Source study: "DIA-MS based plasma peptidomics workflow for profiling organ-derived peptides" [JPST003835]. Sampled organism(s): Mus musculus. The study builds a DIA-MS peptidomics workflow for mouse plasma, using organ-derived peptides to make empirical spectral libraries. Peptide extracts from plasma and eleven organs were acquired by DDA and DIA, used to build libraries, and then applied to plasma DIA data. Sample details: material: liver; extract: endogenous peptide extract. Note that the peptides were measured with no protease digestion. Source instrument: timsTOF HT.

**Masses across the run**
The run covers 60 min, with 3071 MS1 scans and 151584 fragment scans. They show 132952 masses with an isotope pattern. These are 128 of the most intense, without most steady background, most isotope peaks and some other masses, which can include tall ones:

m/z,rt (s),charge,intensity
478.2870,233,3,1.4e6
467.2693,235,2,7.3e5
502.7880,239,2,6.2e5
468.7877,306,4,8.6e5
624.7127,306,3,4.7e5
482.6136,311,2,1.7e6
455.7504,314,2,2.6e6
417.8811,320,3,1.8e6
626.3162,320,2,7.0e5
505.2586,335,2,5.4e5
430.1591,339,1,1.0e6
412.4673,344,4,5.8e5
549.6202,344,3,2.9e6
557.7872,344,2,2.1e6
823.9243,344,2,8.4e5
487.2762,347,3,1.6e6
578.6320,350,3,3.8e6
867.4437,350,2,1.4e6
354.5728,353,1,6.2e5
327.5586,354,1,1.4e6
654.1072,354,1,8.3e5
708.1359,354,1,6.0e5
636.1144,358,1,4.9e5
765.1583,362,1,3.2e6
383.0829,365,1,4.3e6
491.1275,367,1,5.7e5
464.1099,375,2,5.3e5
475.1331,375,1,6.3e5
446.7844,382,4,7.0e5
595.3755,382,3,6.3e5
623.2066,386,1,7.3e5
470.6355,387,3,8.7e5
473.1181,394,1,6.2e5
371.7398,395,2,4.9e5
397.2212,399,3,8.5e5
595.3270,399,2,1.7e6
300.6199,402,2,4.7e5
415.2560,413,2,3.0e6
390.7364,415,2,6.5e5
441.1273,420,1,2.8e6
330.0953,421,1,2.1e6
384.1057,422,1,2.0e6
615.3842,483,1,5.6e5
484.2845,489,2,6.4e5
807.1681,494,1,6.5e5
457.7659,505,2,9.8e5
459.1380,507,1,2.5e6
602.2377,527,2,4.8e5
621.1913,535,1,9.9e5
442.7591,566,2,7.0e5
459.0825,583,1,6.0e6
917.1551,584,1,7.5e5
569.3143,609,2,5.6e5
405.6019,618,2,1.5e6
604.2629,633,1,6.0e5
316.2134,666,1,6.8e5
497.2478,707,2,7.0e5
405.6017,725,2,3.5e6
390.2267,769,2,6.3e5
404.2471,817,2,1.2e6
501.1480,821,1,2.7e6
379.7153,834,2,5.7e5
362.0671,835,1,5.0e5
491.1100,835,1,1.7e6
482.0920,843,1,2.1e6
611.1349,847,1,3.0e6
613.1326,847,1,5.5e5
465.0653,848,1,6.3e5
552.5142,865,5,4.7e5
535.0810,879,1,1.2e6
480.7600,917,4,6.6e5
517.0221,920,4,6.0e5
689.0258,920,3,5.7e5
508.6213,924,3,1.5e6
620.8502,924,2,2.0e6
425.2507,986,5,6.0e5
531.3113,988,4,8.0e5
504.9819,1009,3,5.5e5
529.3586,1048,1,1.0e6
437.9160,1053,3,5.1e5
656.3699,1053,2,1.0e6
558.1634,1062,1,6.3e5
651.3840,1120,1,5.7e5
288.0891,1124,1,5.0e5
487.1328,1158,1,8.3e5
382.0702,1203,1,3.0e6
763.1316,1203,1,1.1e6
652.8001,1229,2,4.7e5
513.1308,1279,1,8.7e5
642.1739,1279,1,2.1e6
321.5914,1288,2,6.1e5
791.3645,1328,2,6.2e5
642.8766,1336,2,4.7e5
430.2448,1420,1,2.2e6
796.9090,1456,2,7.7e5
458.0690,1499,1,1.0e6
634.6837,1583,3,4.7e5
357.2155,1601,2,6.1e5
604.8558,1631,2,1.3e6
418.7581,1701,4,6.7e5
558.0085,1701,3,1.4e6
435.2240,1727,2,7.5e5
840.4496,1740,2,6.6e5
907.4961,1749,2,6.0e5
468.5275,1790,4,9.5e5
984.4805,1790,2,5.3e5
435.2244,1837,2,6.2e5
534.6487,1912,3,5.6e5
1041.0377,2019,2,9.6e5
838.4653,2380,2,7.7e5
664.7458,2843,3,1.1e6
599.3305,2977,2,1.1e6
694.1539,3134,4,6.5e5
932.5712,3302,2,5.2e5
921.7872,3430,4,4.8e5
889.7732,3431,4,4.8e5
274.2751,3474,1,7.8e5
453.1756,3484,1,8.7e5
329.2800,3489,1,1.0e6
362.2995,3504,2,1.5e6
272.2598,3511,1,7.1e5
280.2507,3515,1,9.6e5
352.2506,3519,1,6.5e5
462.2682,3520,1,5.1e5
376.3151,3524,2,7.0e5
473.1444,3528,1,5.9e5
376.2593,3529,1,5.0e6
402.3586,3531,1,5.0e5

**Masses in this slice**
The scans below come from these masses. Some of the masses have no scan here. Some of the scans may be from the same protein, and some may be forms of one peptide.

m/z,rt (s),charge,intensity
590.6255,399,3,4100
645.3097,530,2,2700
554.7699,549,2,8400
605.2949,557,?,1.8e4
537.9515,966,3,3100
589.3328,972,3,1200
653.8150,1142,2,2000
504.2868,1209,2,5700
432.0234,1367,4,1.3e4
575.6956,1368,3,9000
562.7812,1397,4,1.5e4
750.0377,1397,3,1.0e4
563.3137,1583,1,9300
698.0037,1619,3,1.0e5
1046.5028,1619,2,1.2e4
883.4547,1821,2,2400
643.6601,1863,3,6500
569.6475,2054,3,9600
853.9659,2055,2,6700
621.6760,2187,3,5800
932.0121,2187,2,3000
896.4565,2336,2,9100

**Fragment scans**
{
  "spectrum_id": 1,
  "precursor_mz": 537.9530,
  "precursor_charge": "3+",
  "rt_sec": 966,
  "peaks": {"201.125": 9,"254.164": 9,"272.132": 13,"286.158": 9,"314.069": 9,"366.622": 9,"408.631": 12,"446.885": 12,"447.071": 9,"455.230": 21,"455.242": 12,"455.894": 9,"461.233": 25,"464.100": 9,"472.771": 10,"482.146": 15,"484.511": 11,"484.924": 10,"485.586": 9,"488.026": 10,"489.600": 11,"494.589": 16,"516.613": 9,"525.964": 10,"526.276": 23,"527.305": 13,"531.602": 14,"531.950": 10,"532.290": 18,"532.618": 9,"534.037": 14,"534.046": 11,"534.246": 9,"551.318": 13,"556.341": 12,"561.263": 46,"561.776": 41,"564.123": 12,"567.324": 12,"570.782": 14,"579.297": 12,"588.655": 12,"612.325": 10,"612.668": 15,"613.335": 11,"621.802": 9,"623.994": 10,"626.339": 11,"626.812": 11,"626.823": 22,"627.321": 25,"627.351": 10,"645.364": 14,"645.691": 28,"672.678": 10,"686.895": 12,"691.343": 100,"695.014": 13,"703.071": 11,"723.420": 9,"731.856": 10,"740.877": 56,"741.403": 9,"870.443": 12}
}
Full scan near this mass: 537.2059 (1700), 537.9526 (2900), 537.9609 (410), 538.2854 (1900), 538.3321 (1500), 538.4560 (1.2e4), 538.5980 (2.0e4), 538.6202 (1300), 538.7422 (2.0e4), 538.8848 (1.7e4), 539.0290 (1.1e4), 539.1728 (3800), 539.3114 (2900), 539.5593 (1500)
Candidate sequences:
1. SDRTTPTDKHIEVL: 0.90
Peaks accounted for:
627.35 y11^2+
561.26 b5
626.81 b11^2+
691.34 b12^2+
740.88 b13^2+
272.13 b5-H2O^2+
731.86 b13-H2O^2+
531.95 precursor-H2O^3+

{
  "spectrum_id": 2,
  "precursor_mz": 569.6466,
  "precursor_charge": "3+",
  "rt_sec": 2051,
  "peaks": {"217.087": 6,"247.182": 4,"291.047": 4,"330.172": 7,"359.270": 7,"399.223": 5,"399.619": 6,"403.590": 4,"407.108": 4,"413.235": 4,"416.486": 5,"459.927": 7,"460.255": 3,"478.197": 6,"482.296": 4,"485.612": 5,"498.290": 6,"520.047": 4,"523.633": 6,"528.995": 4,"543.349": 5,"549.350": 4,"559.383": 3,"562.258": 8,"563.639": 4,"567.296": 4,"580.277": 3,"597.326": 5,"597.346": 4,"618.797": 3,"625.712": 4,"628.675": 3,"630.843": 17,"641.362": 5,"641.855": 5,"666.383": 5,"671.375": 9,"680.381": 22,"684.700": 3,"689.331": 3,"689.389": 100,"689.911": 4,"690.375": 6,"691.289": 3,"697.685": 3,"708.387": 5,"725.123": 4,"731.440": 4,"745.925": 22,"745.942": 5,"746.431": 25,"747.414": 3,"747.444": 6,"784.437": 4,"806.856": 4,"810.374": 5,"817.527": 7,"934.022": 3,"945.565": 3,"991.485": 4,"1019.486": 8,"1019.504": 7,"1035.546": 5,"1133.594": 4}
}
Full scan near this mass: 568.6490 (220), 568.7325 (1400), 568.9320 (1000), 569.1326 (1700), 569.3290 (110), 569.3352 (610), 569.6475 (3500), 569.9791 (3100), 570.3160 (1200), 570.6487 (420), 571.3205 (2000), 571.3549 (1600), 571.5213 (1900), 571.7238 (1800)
Candidate sequences:
1. TDLPSTFEEKSIIKV: 0.90
Peaks accounted for:
359.27 y3
559.38 y5
945.57 y8
597.35 y10^2+
689.39 y12^2+
459.93 y12^3+
745.93 y13^2+
217.09 b2
330.17 b3
680.38 y12-H2O^2+
563.64 precursor-H2O^3+
399.22 internal-LPST
562.26 internal-PSTFE
746.43 y13^2+ 13C

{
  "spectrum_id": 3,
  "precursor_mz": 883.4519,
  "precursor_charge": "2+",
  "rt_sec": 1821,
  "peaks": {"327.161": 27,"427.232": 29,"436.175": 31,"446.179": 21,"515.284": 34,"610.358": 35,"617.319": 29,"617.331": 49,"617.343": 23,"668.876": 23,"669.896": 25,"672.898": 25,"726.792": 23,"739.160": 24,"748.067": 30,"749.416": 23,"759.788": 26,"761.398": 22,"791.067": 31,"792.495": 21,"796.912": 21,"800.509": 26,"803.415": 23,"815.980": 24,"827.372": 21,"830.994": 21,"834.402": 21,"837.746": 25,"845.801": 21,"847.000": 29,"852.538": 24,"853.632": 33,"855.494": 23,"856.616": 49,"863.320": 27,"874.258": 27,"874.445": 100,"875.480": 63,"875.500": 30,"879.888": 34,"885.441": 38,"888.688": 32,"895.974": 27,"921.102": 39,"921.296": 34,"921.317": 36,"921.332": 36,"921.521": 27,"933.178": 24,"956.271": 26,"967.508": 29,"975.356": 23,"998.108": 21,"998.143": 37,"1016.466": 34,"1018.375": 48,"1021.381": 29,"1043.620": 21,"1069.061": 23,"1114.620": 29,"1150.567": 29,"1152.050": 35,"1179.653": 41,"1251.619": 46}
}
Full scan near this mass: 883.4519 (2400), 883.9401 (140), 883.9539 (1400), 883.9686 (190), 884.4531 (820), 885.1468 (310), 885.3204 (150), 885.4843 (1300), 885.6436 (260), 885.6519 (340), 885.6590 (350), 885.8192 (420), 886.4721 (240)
Candidate sequences:
1. EKSGLTPNDVDVIELH: 0.60
2. none of these: 0.40
Peaks accounted for:
610.36 y5
1150.57 y10
1251.62 y11
515.28 b5
617.32 y11-H2O^2+
327.16 b3-H2O
796.91 b15-H2O^2+
874.45 precursor-H2O^2+

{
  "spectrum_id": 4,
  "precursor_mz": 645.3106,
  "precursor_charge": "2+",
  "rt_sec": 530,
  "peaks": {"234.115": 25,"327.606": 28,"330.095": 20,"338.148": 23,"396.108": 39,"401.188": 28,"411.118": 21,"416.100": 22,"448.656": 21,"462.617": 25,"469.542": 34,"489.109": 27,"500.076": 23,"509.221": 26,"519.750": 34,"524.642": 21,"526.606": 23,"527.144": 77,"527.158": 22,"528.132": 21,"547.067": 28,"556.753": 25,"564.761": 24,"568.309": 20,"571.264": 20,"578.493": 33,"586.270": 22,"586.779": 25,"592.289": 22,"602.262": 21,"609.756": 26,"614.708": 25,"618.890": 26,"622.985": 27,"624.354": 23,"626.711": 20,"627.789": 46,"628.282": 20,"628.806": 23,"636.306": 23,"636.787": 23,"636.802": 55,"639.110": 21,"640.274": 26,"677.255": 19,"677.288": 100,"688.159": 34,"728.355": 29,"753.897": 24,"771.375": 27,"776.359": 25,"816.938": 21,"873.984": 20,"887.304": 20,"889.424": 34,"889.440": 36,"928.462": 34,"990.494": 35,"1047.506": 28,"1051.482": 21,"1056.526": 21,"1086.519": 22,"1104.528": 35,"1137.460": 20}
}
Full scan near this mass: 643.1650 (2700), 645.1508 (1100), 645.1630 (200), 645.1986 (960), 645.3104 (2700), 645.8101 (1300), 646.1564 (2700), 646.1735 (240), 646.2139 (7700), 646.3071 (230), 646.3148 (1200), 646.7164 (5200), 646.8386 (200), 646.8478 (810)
Candidate sequences:
1. GQGGTLVDRGDNT: 0.99
Peaks accounted for:
677.29 y6
776.36 y7
889.44 y8
990.49 y9
1047.51 y10
1104.53 y11
728.36 b8
1056.53 b11
1086.52 y11-H2O
519.75 b11-H2O^2+
636.31 precursor-H2O^2+
636.79 precursor-NH3^2+

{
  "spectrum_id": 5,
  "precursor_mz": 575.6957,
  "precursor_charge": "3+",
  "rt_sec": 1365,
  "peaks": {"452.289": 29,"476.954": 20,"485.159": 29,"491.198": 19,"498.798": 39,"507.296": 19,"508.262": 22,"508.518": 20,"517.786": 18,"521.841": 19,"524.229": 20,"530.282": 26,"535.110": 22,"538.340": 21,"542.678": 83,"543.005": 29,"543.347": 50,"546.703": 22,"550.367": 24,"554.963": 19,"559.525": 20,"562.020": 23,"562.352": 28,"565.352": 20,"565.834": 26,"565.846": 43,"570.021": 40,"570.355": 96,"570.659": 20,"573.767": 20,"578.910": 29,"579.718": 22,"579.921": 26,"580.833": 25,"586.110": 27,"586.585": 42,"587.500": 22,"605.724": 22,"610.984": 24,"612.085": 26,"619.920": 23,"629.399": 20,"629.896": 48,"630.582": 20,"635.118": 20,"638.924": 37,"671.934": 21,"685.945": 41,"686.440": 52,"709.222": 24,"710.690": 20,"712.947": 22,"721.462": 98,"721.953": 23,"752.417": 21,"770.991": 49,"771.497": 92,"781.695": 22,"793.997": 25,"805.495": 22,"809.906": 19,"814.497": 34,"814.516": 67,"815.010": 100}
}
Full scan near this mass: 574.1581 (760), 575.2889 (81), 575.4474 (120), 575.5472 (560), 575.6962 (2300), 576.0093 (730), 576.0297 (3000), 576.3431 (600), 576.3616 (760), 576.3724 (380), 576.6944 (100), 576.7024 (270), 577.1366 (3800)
Candidate sequences:
1. PSVALKSPRLRRVFV: 0.99
Peaks accounted for:
521.84 y8^2+
565.35 y9^2+
629.40 y10^2+
685.95 y11^2+
721.46 y12^2+
770.99 y13^2+
814.52 y14^2+
543.35 y14^3+
712.95 y12-NH3^2+
805.50 y14-H2O^2+
721.95 b13-H2O^2+
570.02 precursor-NH3^3+
686.44 y11^2+ 13C
771.50 y13^2+ 13C

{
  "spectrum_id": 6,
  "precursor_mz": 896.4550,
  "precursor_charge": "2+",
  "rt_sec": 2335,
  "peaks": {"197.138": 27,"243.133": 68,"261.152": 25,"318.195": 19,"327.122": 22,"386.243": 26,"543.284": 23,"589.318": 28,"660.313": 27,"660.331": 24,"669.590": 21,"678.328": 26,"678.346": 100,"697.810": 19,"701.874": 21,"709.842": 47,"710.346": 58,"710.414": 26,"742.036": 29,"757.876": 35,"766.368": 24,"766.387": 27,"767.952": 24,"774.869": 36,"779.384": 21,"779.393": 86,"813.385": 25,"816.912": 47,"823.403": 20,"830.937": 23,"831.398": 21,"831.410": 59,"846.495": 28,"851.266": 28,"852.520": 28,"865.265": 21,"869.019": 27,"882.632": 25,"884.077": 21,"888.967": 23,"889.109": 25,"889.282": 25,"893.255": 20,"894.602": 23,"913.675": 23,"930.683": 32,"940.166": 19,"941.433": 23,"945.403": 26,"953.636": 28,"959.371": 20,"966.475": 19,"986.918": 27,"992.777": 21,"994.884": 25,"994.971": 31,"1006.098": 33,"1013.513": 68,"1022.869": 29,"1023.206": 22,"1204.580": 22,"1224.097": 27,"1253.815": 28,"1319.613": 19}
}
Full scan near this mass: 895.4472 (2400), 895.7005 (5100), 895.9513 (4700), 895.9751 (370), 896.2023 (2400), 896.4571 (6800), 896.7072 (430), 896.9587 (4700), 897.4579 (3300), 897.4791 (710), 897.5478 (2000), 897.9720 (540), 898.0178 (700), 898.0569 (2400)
Candidate sequences:
1. YEKSGLTPNDVDVIEL: 0.90
Peaks accounted for:
1013.51 y9
678.35 b6
779.39 b7
1204.58 b11
1319.61 b12
660.31 b12^2+
709.84 b13^2+
766.39 b14^2+
243.13 y2-H2O
660.33 b6-H2O
757.88 b14-NH3^2+
386.24 internal-KSGL
710.35 b13^2+ 13C

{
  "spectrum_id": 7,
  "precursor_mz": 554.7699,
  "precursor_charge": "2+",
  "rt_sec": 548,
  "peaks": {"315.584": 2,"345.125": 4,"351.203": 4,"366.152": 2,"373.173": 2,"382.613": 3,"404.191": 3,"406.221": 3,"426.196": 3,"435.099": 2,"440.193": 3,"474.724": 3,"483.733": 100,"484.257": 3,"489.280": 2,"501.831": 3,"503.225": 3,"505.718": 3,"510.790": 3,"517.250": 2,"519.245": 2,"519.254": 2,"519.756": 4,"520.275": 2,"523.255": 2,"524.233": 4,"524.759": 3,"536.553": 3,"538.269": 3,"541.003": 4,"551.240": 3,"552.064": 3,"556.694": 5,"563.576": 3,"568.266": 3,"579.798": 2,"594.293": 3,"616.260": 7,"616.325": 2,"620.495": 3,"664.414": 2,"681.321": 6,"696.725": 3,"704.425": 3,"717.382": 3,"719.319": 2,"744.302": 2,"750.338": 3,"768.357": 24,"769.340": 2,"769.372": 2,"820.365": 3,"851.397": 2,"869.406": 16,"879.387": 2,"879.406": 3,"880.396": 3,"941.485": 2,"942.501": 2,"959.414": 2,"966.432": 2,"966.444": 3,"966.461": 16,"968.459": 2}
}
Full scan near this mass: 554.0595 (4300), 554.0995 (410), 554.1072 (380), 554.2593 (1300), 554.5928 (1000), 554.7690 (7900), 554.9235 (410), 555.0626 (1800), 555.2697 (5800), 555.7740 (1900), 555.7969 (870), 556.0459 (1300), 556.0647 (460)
Candidate sequences:
1. AAPTSSAGDGFK: 0.99
Peaks accounted for:
351.20 y3
523.26 y5
594.29 y6
681.32 y7
768.36 y8
869.41 y9
966.46 y10
483.73 y10^2+
519.25 y11^2+
750.34 y8-H2O
851.40 y9-H2O
426.20 y9-H2O^2+
474.72 y10-H2O^2+
373.17 internal-PTSS

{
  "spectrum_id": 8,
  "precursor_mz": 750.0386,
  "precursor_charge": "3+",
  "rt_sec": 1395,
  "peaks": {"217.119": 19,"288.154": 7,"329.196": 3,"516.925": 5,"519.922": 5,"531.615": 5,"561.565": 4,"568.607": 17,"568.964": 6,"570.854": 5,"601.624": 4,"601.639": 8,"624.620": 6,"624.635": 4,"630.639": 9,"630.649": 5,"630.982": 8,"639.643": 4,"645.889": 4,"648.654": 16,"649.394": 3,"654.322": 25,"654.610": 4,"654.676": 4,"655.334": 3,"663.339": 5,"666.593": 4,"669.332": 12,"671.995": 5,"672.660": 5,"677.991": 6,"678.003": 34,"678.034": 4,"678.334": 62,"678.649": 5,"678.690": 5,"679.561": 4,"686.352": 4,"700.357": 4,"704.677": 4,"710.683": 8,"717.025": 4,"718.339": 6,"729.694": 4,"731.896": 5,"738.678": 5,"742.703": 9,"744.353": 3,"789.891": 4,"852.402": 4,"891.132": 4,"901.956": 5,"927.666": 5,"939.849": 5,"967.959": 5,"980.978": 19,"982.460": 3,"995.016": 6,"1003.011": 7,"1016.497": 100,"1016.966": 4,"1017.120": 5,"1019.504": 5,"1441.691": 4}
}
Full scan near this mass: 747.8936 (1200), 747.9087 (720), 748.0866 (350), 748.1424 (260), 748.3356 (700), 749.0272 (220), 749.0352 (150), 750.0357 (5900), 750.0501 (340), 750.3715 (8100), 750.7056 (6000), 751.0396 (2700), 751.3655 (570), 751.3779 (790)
Candidate sequences:
1. RMGFPEAASSFRTHQVSAAPT: 0.90
Peaks accounted for:
217.12 y2
654.32 y19^3+
288.15 b2
718.34 b6
669.33 b12^2+
852.40 b15^2+
901.96 b16^2+
980.98 b18^2+
1016.50 b19^2+
655.33 y7-H2O
686.35 y13-NH3^2+
1441.69 y14-H2O
744.35 precursor-NH3^3+

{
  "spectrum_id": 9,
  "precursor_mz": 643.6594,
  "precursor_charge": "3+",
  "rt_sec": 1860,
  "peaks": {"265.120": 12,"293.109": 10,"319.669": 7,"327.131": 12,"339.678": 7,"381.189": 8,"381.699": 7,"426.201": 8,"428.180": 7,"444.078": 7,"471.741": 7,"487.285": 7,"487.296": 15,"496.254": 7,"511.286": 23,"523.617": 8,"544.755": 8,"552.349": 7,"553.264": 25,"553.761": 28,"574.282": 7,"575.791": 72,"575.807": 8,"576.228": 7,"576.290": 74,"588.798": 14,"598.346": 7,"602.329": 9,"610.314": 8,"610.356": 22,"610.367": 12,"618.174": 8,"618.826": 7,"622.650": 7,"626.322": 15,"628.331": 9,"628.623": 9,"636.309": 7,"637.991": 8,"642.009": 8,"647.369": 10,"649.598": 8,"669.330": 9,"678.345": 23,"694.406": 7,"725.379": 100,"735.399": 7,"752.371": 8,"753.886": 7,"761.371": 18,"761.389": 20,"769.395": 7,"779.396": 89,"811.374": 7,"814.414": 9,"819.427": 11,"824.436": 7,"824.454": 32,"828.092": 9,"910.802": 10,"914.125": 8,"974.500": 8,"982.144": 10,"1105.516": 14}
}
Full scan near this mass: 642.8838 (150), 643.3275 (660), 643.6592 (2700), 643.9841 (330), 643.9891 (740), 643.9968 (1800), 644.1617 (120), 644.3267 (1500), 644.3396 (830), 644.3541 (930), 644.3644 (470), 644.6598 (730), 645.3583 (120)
Candidate sequences:
1. YEKSGLTPNDVDVIELH: 0.90
Peaks accounted for:
511.29 y4
610.36 y5
725.38 y6
824.45 y7
575.79 y10^2+
626.32 y11^2+
293.11 b2
678.35 b6
339.68 b6^2+
779.40 b7
1105.52 b10
553.26 b10^2+
761.39 b7-H2O
381.19 b7-H2O^2+
544.76 b10-NH3^2+
265.12 a2
637.99 precursor-NH3^3+
327.13 internal-PND
426.20 internal-PNDV
428.18 internal-TPND
553.76 b10^2+ 13C
576.29 y10^2+ 13C

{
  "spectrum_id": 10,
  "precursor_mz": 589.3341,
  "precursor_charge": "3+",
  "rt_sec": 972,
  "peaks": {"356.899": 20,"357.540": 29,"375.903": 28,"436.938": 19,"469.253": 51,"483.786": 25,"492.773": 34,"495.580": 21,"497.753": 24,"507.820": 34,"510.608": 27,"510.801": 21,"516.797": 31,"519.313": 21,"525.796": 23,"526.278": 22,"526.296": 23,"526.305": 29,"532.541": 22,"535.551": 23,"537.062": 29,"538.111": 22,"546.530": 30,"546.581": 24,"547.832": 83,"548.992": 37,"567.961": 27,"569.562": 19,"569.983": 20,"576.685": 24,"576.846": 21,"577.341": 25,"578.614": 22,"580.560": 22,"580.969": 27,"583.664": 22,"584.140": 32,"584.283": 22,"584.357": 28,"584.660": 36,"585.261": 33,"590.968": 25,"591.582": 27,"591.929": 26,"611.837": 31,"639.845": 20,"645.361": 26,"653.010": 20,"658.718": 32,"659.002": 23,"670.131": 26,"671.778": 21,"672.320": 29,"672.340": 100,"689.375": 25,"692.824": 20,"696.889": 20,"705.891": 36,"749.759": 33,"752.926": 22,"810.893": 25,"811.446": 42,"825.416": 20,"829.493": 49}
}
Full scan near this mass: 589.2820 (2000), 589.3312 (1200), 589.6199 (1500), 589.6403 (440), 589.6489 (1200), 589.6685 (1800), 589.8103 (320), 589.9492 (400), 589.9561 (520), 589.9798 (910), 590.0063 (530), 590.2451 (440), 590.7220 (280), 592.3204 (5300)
Candidate sequences:
1. RTTPTDKHIEVLIDK: 0.90
Peaks accounted for:
829.49 y7
483.79 y8^2+
547.83 y9^2+
672.34 b6
469.25 b8^2+
525.80 b9^2+
639.85 b11^2+
752.93 b13^2+
583.66 precursor-NH3^3+
526.30 b9^2+ 13C

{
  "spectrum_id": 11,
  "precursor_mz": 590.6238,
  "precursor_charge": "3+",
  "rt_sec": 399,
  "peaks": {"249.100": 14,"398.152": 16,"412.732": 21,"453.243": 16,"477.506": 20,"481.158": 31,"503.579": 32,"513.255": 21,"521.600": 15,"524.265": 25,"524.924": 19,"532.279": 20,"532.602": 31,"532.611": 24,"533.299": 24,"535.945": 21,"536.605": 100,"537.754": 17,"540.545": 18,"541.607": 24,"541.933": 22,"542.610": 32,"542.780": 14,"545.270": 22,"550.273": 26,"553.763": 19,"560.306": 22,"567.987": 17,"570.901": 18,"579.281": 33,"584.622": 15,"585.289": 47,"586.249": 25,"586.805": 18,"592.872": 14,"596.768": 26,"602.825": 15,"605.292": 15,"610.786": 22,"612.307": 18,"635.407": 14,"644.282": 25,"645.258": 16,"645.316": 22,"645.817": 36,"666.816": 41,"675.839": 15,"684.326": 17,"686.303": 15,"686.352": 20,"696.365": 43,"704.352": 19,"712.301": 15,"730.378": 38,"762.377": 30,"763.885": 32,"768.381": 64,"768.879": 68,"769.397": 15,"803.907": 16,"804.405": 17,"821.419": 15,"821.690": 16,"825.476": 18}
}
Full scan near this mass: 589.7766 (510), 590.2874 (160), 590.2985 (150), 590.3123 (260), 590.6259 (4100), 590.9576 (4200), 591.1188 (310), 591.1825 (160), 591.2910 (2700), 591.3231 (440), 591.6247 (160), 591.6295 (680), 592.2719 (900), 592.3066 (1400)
Candidate sequences:
1. YAGKEHMEKYGTKVE: 0.99
Peaks accounted for:
533.30 y5
696.37 y6
412.73 y7^2+
542.78 y9^2+
675.84 y11^2+
768.38 y13^2+
803.91 y14^2+
537.75 b9^2+
762.38 b13^2+
666.82 y11-H2O^2+
610.79 b10-NH3^2+
584.62 precursor-H2O^3+
768.88 y13^2+ 13C
804.41 y14^2+ 13C

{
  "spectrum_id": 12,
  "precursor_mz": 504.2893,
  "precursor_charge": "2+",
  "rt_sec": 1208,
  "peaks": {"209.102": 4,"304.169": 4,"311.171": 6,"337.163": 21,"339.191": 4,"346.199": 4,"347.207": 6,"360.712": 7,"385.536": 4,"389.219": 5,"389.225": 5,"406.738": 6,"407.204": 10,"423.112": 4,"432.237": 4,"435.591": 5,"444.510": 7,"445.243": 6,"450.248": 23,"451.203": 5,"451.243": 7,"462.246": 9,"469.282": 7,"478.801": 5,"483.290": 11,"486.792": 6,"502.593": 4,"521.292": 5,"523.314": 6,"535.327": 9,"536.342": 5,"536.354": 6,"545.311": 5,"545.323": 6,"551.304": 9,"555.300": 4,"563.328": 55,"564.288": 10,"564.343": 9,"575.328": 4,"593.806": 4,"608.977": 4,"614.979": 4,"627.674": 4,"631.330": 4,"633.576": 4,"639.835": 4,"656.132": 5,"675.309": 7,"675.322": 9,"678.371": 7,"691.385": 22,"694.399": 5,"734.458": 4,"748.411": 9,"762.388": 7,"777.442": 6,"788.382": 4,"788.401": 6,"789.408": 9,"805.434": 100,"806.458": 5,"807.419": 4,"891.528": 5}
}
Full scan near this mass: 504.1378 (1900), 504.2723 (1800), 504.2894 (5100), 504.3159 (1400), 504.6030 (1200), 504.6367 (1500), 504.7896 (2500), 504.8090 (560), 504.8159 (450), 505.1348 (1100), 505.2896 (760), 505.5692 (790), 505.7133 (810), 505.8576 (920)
Candidate sequences:
1. AHQLIQGGLA: 0.99
Peaks accounted for:
445.24 y5
209.10 b2
337.16 b3
450.25 b4
563.33 b5
691.39 b6
346.20 b6^2+
748.41 b7
805.43 b8
432.24 b4-H2O
545.32 b5-H2O
788.40 b8-NH3
451.24 b9-NH3^2+
777.44 a8
483.29 internal-QLIQ

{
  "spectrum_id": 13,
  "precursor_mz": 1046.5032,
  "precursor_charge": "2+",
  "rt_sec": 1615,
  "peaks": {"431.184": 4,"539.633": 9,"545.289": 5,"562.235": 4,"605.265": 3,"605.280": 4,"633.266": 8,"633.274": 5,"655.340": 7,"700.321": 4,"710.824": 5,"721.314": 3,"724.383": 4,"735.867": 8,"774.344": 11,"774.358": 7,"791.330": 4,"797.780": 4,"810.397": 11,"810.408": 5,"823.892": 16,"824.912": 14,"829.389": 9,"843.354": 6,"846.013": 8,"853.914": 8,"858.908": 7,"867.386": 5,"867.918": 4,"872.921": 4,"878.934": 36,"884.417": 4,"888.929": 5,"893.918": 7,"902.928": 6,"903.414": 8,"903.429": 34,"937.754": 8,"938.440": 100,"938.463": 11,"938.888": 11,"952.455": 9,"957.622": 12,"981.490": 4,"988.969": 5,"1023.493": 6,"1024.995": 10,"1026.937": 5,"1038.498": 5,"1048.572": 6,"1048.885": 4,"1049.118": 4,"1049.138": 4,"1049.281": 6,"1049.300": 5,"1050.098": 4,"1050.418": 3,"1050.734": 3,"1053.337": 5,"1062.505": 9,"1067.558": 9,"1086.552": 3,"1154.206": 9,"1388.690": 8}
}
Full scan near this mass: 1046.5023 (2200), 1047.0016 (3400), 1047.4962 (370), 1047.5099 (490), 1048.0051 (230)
Relative to scan 8, the neutral mass is about 156.10 Da lighter. Shifted by that mass, divided by the ion's charge: that scan's b6 to 562.24 (b5 here), b15^2+ to 774.36 (b14^2+ here), b16^2+ to 823.89 (b15^2+ here), b18^2+ to 902.93 (b17^2+ here), b19^2+ to 938.44 (b18^2+ here).
Candidate sequences:
1. MGFPEAASSFRTHQVSAAPT: 0.99
Peaks accounted for:
545.29 y6
810.41 y8
1067.56 y10
1388.69 y13
878.93 y17^2+
952.46 y18^2+
562.24 b5
633.27 b6
791.33 b8
774.36 b14^2+
823.89 b15^2+
902.93 b17^2+
938.44 b18^2+
655.34 y7-H2O
893.92 b17-H2O^2+

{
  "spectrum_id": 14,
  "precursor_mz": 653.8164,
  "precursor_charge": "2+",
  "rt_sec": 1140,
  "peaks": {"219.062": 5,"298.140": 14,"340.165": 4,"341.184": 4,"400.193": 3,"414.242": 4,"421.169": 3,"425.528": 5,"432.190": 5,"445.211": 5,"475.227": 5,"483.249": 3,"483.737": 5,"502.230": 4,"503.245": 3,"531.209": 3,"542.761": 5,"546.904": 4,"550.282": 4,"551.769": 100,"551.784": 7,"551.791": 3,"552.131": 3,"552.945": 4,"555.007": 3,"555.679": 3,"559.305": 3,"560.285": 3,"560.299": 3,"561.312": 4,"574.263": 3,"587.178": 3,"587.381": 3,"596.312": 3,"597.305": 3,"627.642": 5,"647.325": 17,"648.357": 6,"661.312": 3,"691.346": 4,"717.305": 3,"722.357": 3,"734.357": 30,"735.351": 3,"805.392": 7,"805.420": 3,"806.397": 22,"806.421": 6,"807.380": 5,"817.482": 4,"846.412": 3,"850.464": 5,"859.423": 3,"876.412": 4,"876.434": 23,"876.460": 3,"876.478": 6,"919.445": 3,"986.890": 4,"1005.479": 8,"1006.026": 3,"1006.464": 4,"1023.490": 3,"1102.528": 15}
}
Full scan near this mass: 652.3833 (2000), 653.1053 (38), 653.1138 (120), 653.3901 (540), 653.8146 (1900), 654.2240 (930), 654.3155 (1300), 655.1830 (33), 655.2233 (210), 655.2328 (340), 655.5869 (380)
Candidate sequences:
1. GFPEAASSFRTH: 0.99
Peaks accounted for:
560.30 y4
647.33 y5
734.36 y6
805.39 y7
876.43 y8
1005.48 y9
503.25 y9^2+
1102.53 y10
551.77 y10^2+
502.23 b5
542.76 y10-H2O^2+
298.14 internal-PEA
445.21 internal-FPEA

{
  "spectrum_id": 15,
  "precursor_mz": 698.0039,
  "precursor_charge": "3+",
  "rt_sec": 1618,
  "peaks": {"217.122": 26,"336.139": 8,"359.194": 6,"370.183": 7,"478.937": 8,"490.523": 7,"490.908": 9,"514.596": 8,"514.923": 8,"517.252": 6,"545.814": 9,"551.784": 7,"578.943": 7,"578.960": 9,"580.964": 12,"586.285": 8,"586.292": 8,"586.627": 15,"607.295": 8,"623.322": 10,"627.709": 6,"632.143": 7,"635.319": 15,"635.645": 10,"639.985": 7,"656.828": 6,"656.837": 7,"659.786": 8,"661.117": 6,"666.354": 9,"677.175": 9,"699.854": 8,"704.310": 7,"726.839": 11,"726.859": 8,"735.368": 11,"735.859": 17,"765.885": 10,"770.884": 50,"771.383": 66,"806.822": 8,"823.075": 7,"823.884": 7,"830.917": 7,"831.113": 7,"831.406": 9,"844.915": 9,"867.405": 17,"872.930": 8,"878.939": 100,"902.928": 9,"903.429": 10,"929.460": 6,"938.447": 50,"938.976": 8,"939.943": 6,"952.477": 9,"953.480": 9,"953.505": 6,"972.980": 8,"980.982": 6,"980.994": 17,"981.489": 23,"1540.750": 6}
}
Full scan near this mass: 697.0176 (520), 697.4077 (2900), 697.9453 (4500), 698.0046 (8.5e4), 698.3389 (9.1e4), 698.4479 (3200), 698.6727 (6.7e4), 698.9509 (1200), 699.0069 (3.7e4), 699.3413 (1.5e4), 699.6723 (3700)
Same neutral mass as scan 13, at another charge and at about the same time. Recurring here: scan 13's b17^2+, b18^2+, y17^2+ and y18^2+.
Candidate sequences:
1. MGFPEAASSFRTHQVSAAPT: 0.90
Peaks accounted for:
217.12 y2
359.19 y4
765.89 y15^2+
878.94 y17^2+
586.29 y17^3+
952.48 y18^2+
635.32 y18^3+
980.98 y19^2+
336.14 b3
704.31 b7
867.41 b16^2+
902.93 b17^2+
938.45 b18^2+
586.63 y17^3+ 13C
903.43 b17^2+ 13C

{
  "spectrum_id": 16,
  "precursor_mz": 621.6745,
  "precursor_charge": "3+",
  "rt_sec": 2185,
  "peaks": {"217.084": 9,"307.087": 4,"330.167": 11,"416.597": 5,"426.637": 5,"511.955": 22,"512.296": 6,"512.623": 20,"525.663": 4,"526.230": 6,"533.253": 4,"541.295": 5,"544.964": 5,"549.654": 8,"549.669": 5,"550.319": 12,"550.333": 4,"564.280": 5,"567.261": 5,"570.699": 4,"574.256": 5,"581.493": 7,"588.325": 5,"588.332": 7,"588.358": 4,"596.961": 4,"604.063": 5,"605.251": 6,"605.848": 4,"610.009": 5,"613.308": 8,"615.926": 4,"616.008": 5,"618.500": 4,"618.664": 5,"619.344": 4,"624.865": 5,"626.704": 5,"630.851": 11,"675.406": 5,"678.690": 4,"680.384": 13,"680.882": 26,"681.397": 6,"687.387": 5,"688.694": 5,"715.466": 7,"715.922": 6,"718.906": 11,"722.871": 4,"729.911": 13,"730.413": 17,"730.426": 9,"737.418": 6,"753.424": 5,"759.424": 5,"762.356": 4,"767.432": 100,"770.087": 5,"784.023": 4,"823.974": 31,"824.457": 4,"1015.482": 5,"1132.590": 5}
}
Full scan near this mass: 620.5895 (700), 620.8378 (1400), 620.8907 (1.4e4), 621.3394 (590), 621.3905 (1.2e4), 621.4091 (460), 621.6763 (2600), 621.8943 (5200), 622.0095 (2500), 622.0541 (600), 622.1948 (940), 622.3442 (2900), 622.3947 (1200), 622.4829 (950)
Against scan 2, the neutral mass is about 156.08 Da heavier. The peaks in common include that scan's b2 and b3. Moved by the same mass, divided by the ion's charge: that scan's y5 to 715.47 (y7 here), y12^2+ to 767.43 (y14^2+ here), y12^3+ to 511.96 (y14^3+ here), y13^2+ to 823.97 (y15^2+ here).
Candidate sequences:
1. TDLPSTFEEKSIIKVVG: 0.90
Peaks accounted for:
715.47 y7
624.87 y11^2+
718.91 y13^2+
767.43 y14^2+
511.96 y14^3+
823.97 y15^2+
549.65 y15^3+
217.08 b2
330.17 b3
722.87 b13-NH3^2+
616.01 precursor-NH3^3+

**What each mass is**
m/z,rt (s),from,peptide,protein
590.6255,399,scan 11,YAGKEHMEKYGTKVE,Scp2
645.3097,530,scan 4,GQGGTLVDRGDNT,Scp2
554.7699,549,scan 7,AAPTSSAGDGFK,Scp2
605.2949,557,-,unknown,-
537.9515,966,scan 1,SDRTTPTDKHIEVL,Scp2
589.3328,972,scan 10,RTTPTDKHIEVLIDK,Scp2
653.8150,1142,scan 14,GFPEAASSFRTH,Scp2
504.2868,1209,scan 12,AHQLIQGGLA,Scp2
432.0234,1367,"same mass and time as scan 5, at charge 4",PSVALKSPRLRRVFV,Scp2
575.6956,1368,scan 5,PSVALKSPRLRRVFV,Scp2
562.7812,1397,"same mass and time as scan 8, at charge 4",RMGFPEAASSFRTHQVSAAPT,Scp2
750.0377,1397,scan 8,RMGFPEAASSFRTHQVSAAPT,Scp2
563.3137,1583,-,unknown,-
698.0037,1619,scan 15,MGFPEAASSFRTHQVSAAPT,Scp2
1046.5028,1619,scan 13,MGFPEAASSFRTHQVSAAPT,Scp2
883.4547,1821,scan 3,EKSGLTPNDVDVIELH (uncertain),"Scp2, if the peptide is right"
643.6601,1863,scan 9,YEKSGLTPNDVDVIELH,Scp2
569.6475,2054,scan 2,TDLPSTFEEKSIIKV,Scp2
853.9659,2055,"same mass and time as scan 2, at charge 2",TDLPSTFEEKSIIKV,Scp2
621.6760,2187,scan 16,TDLPSTFEEKSIIKVVG,Scp2
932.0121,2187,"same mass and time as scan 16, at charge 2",TDLPSTFEEKSIIKVVG,Scp2
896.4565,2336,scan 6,YEKSGLTPNDVDVIEL,Scp2

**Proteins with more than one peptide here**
- Scans 1, 2, 4, 5, 6, 7, 8, 9, 10, 11, 12, 13, 14, 15 and 16: 14 peptides of Sterol carrier protein 2 (Scp2, P32020). These scans cover residues 2-16, 104-113, 134-150, 165-179, 261-277, 289-305, 325-337 and 404-432 of its 547 residues. Scan 3 may belong here too.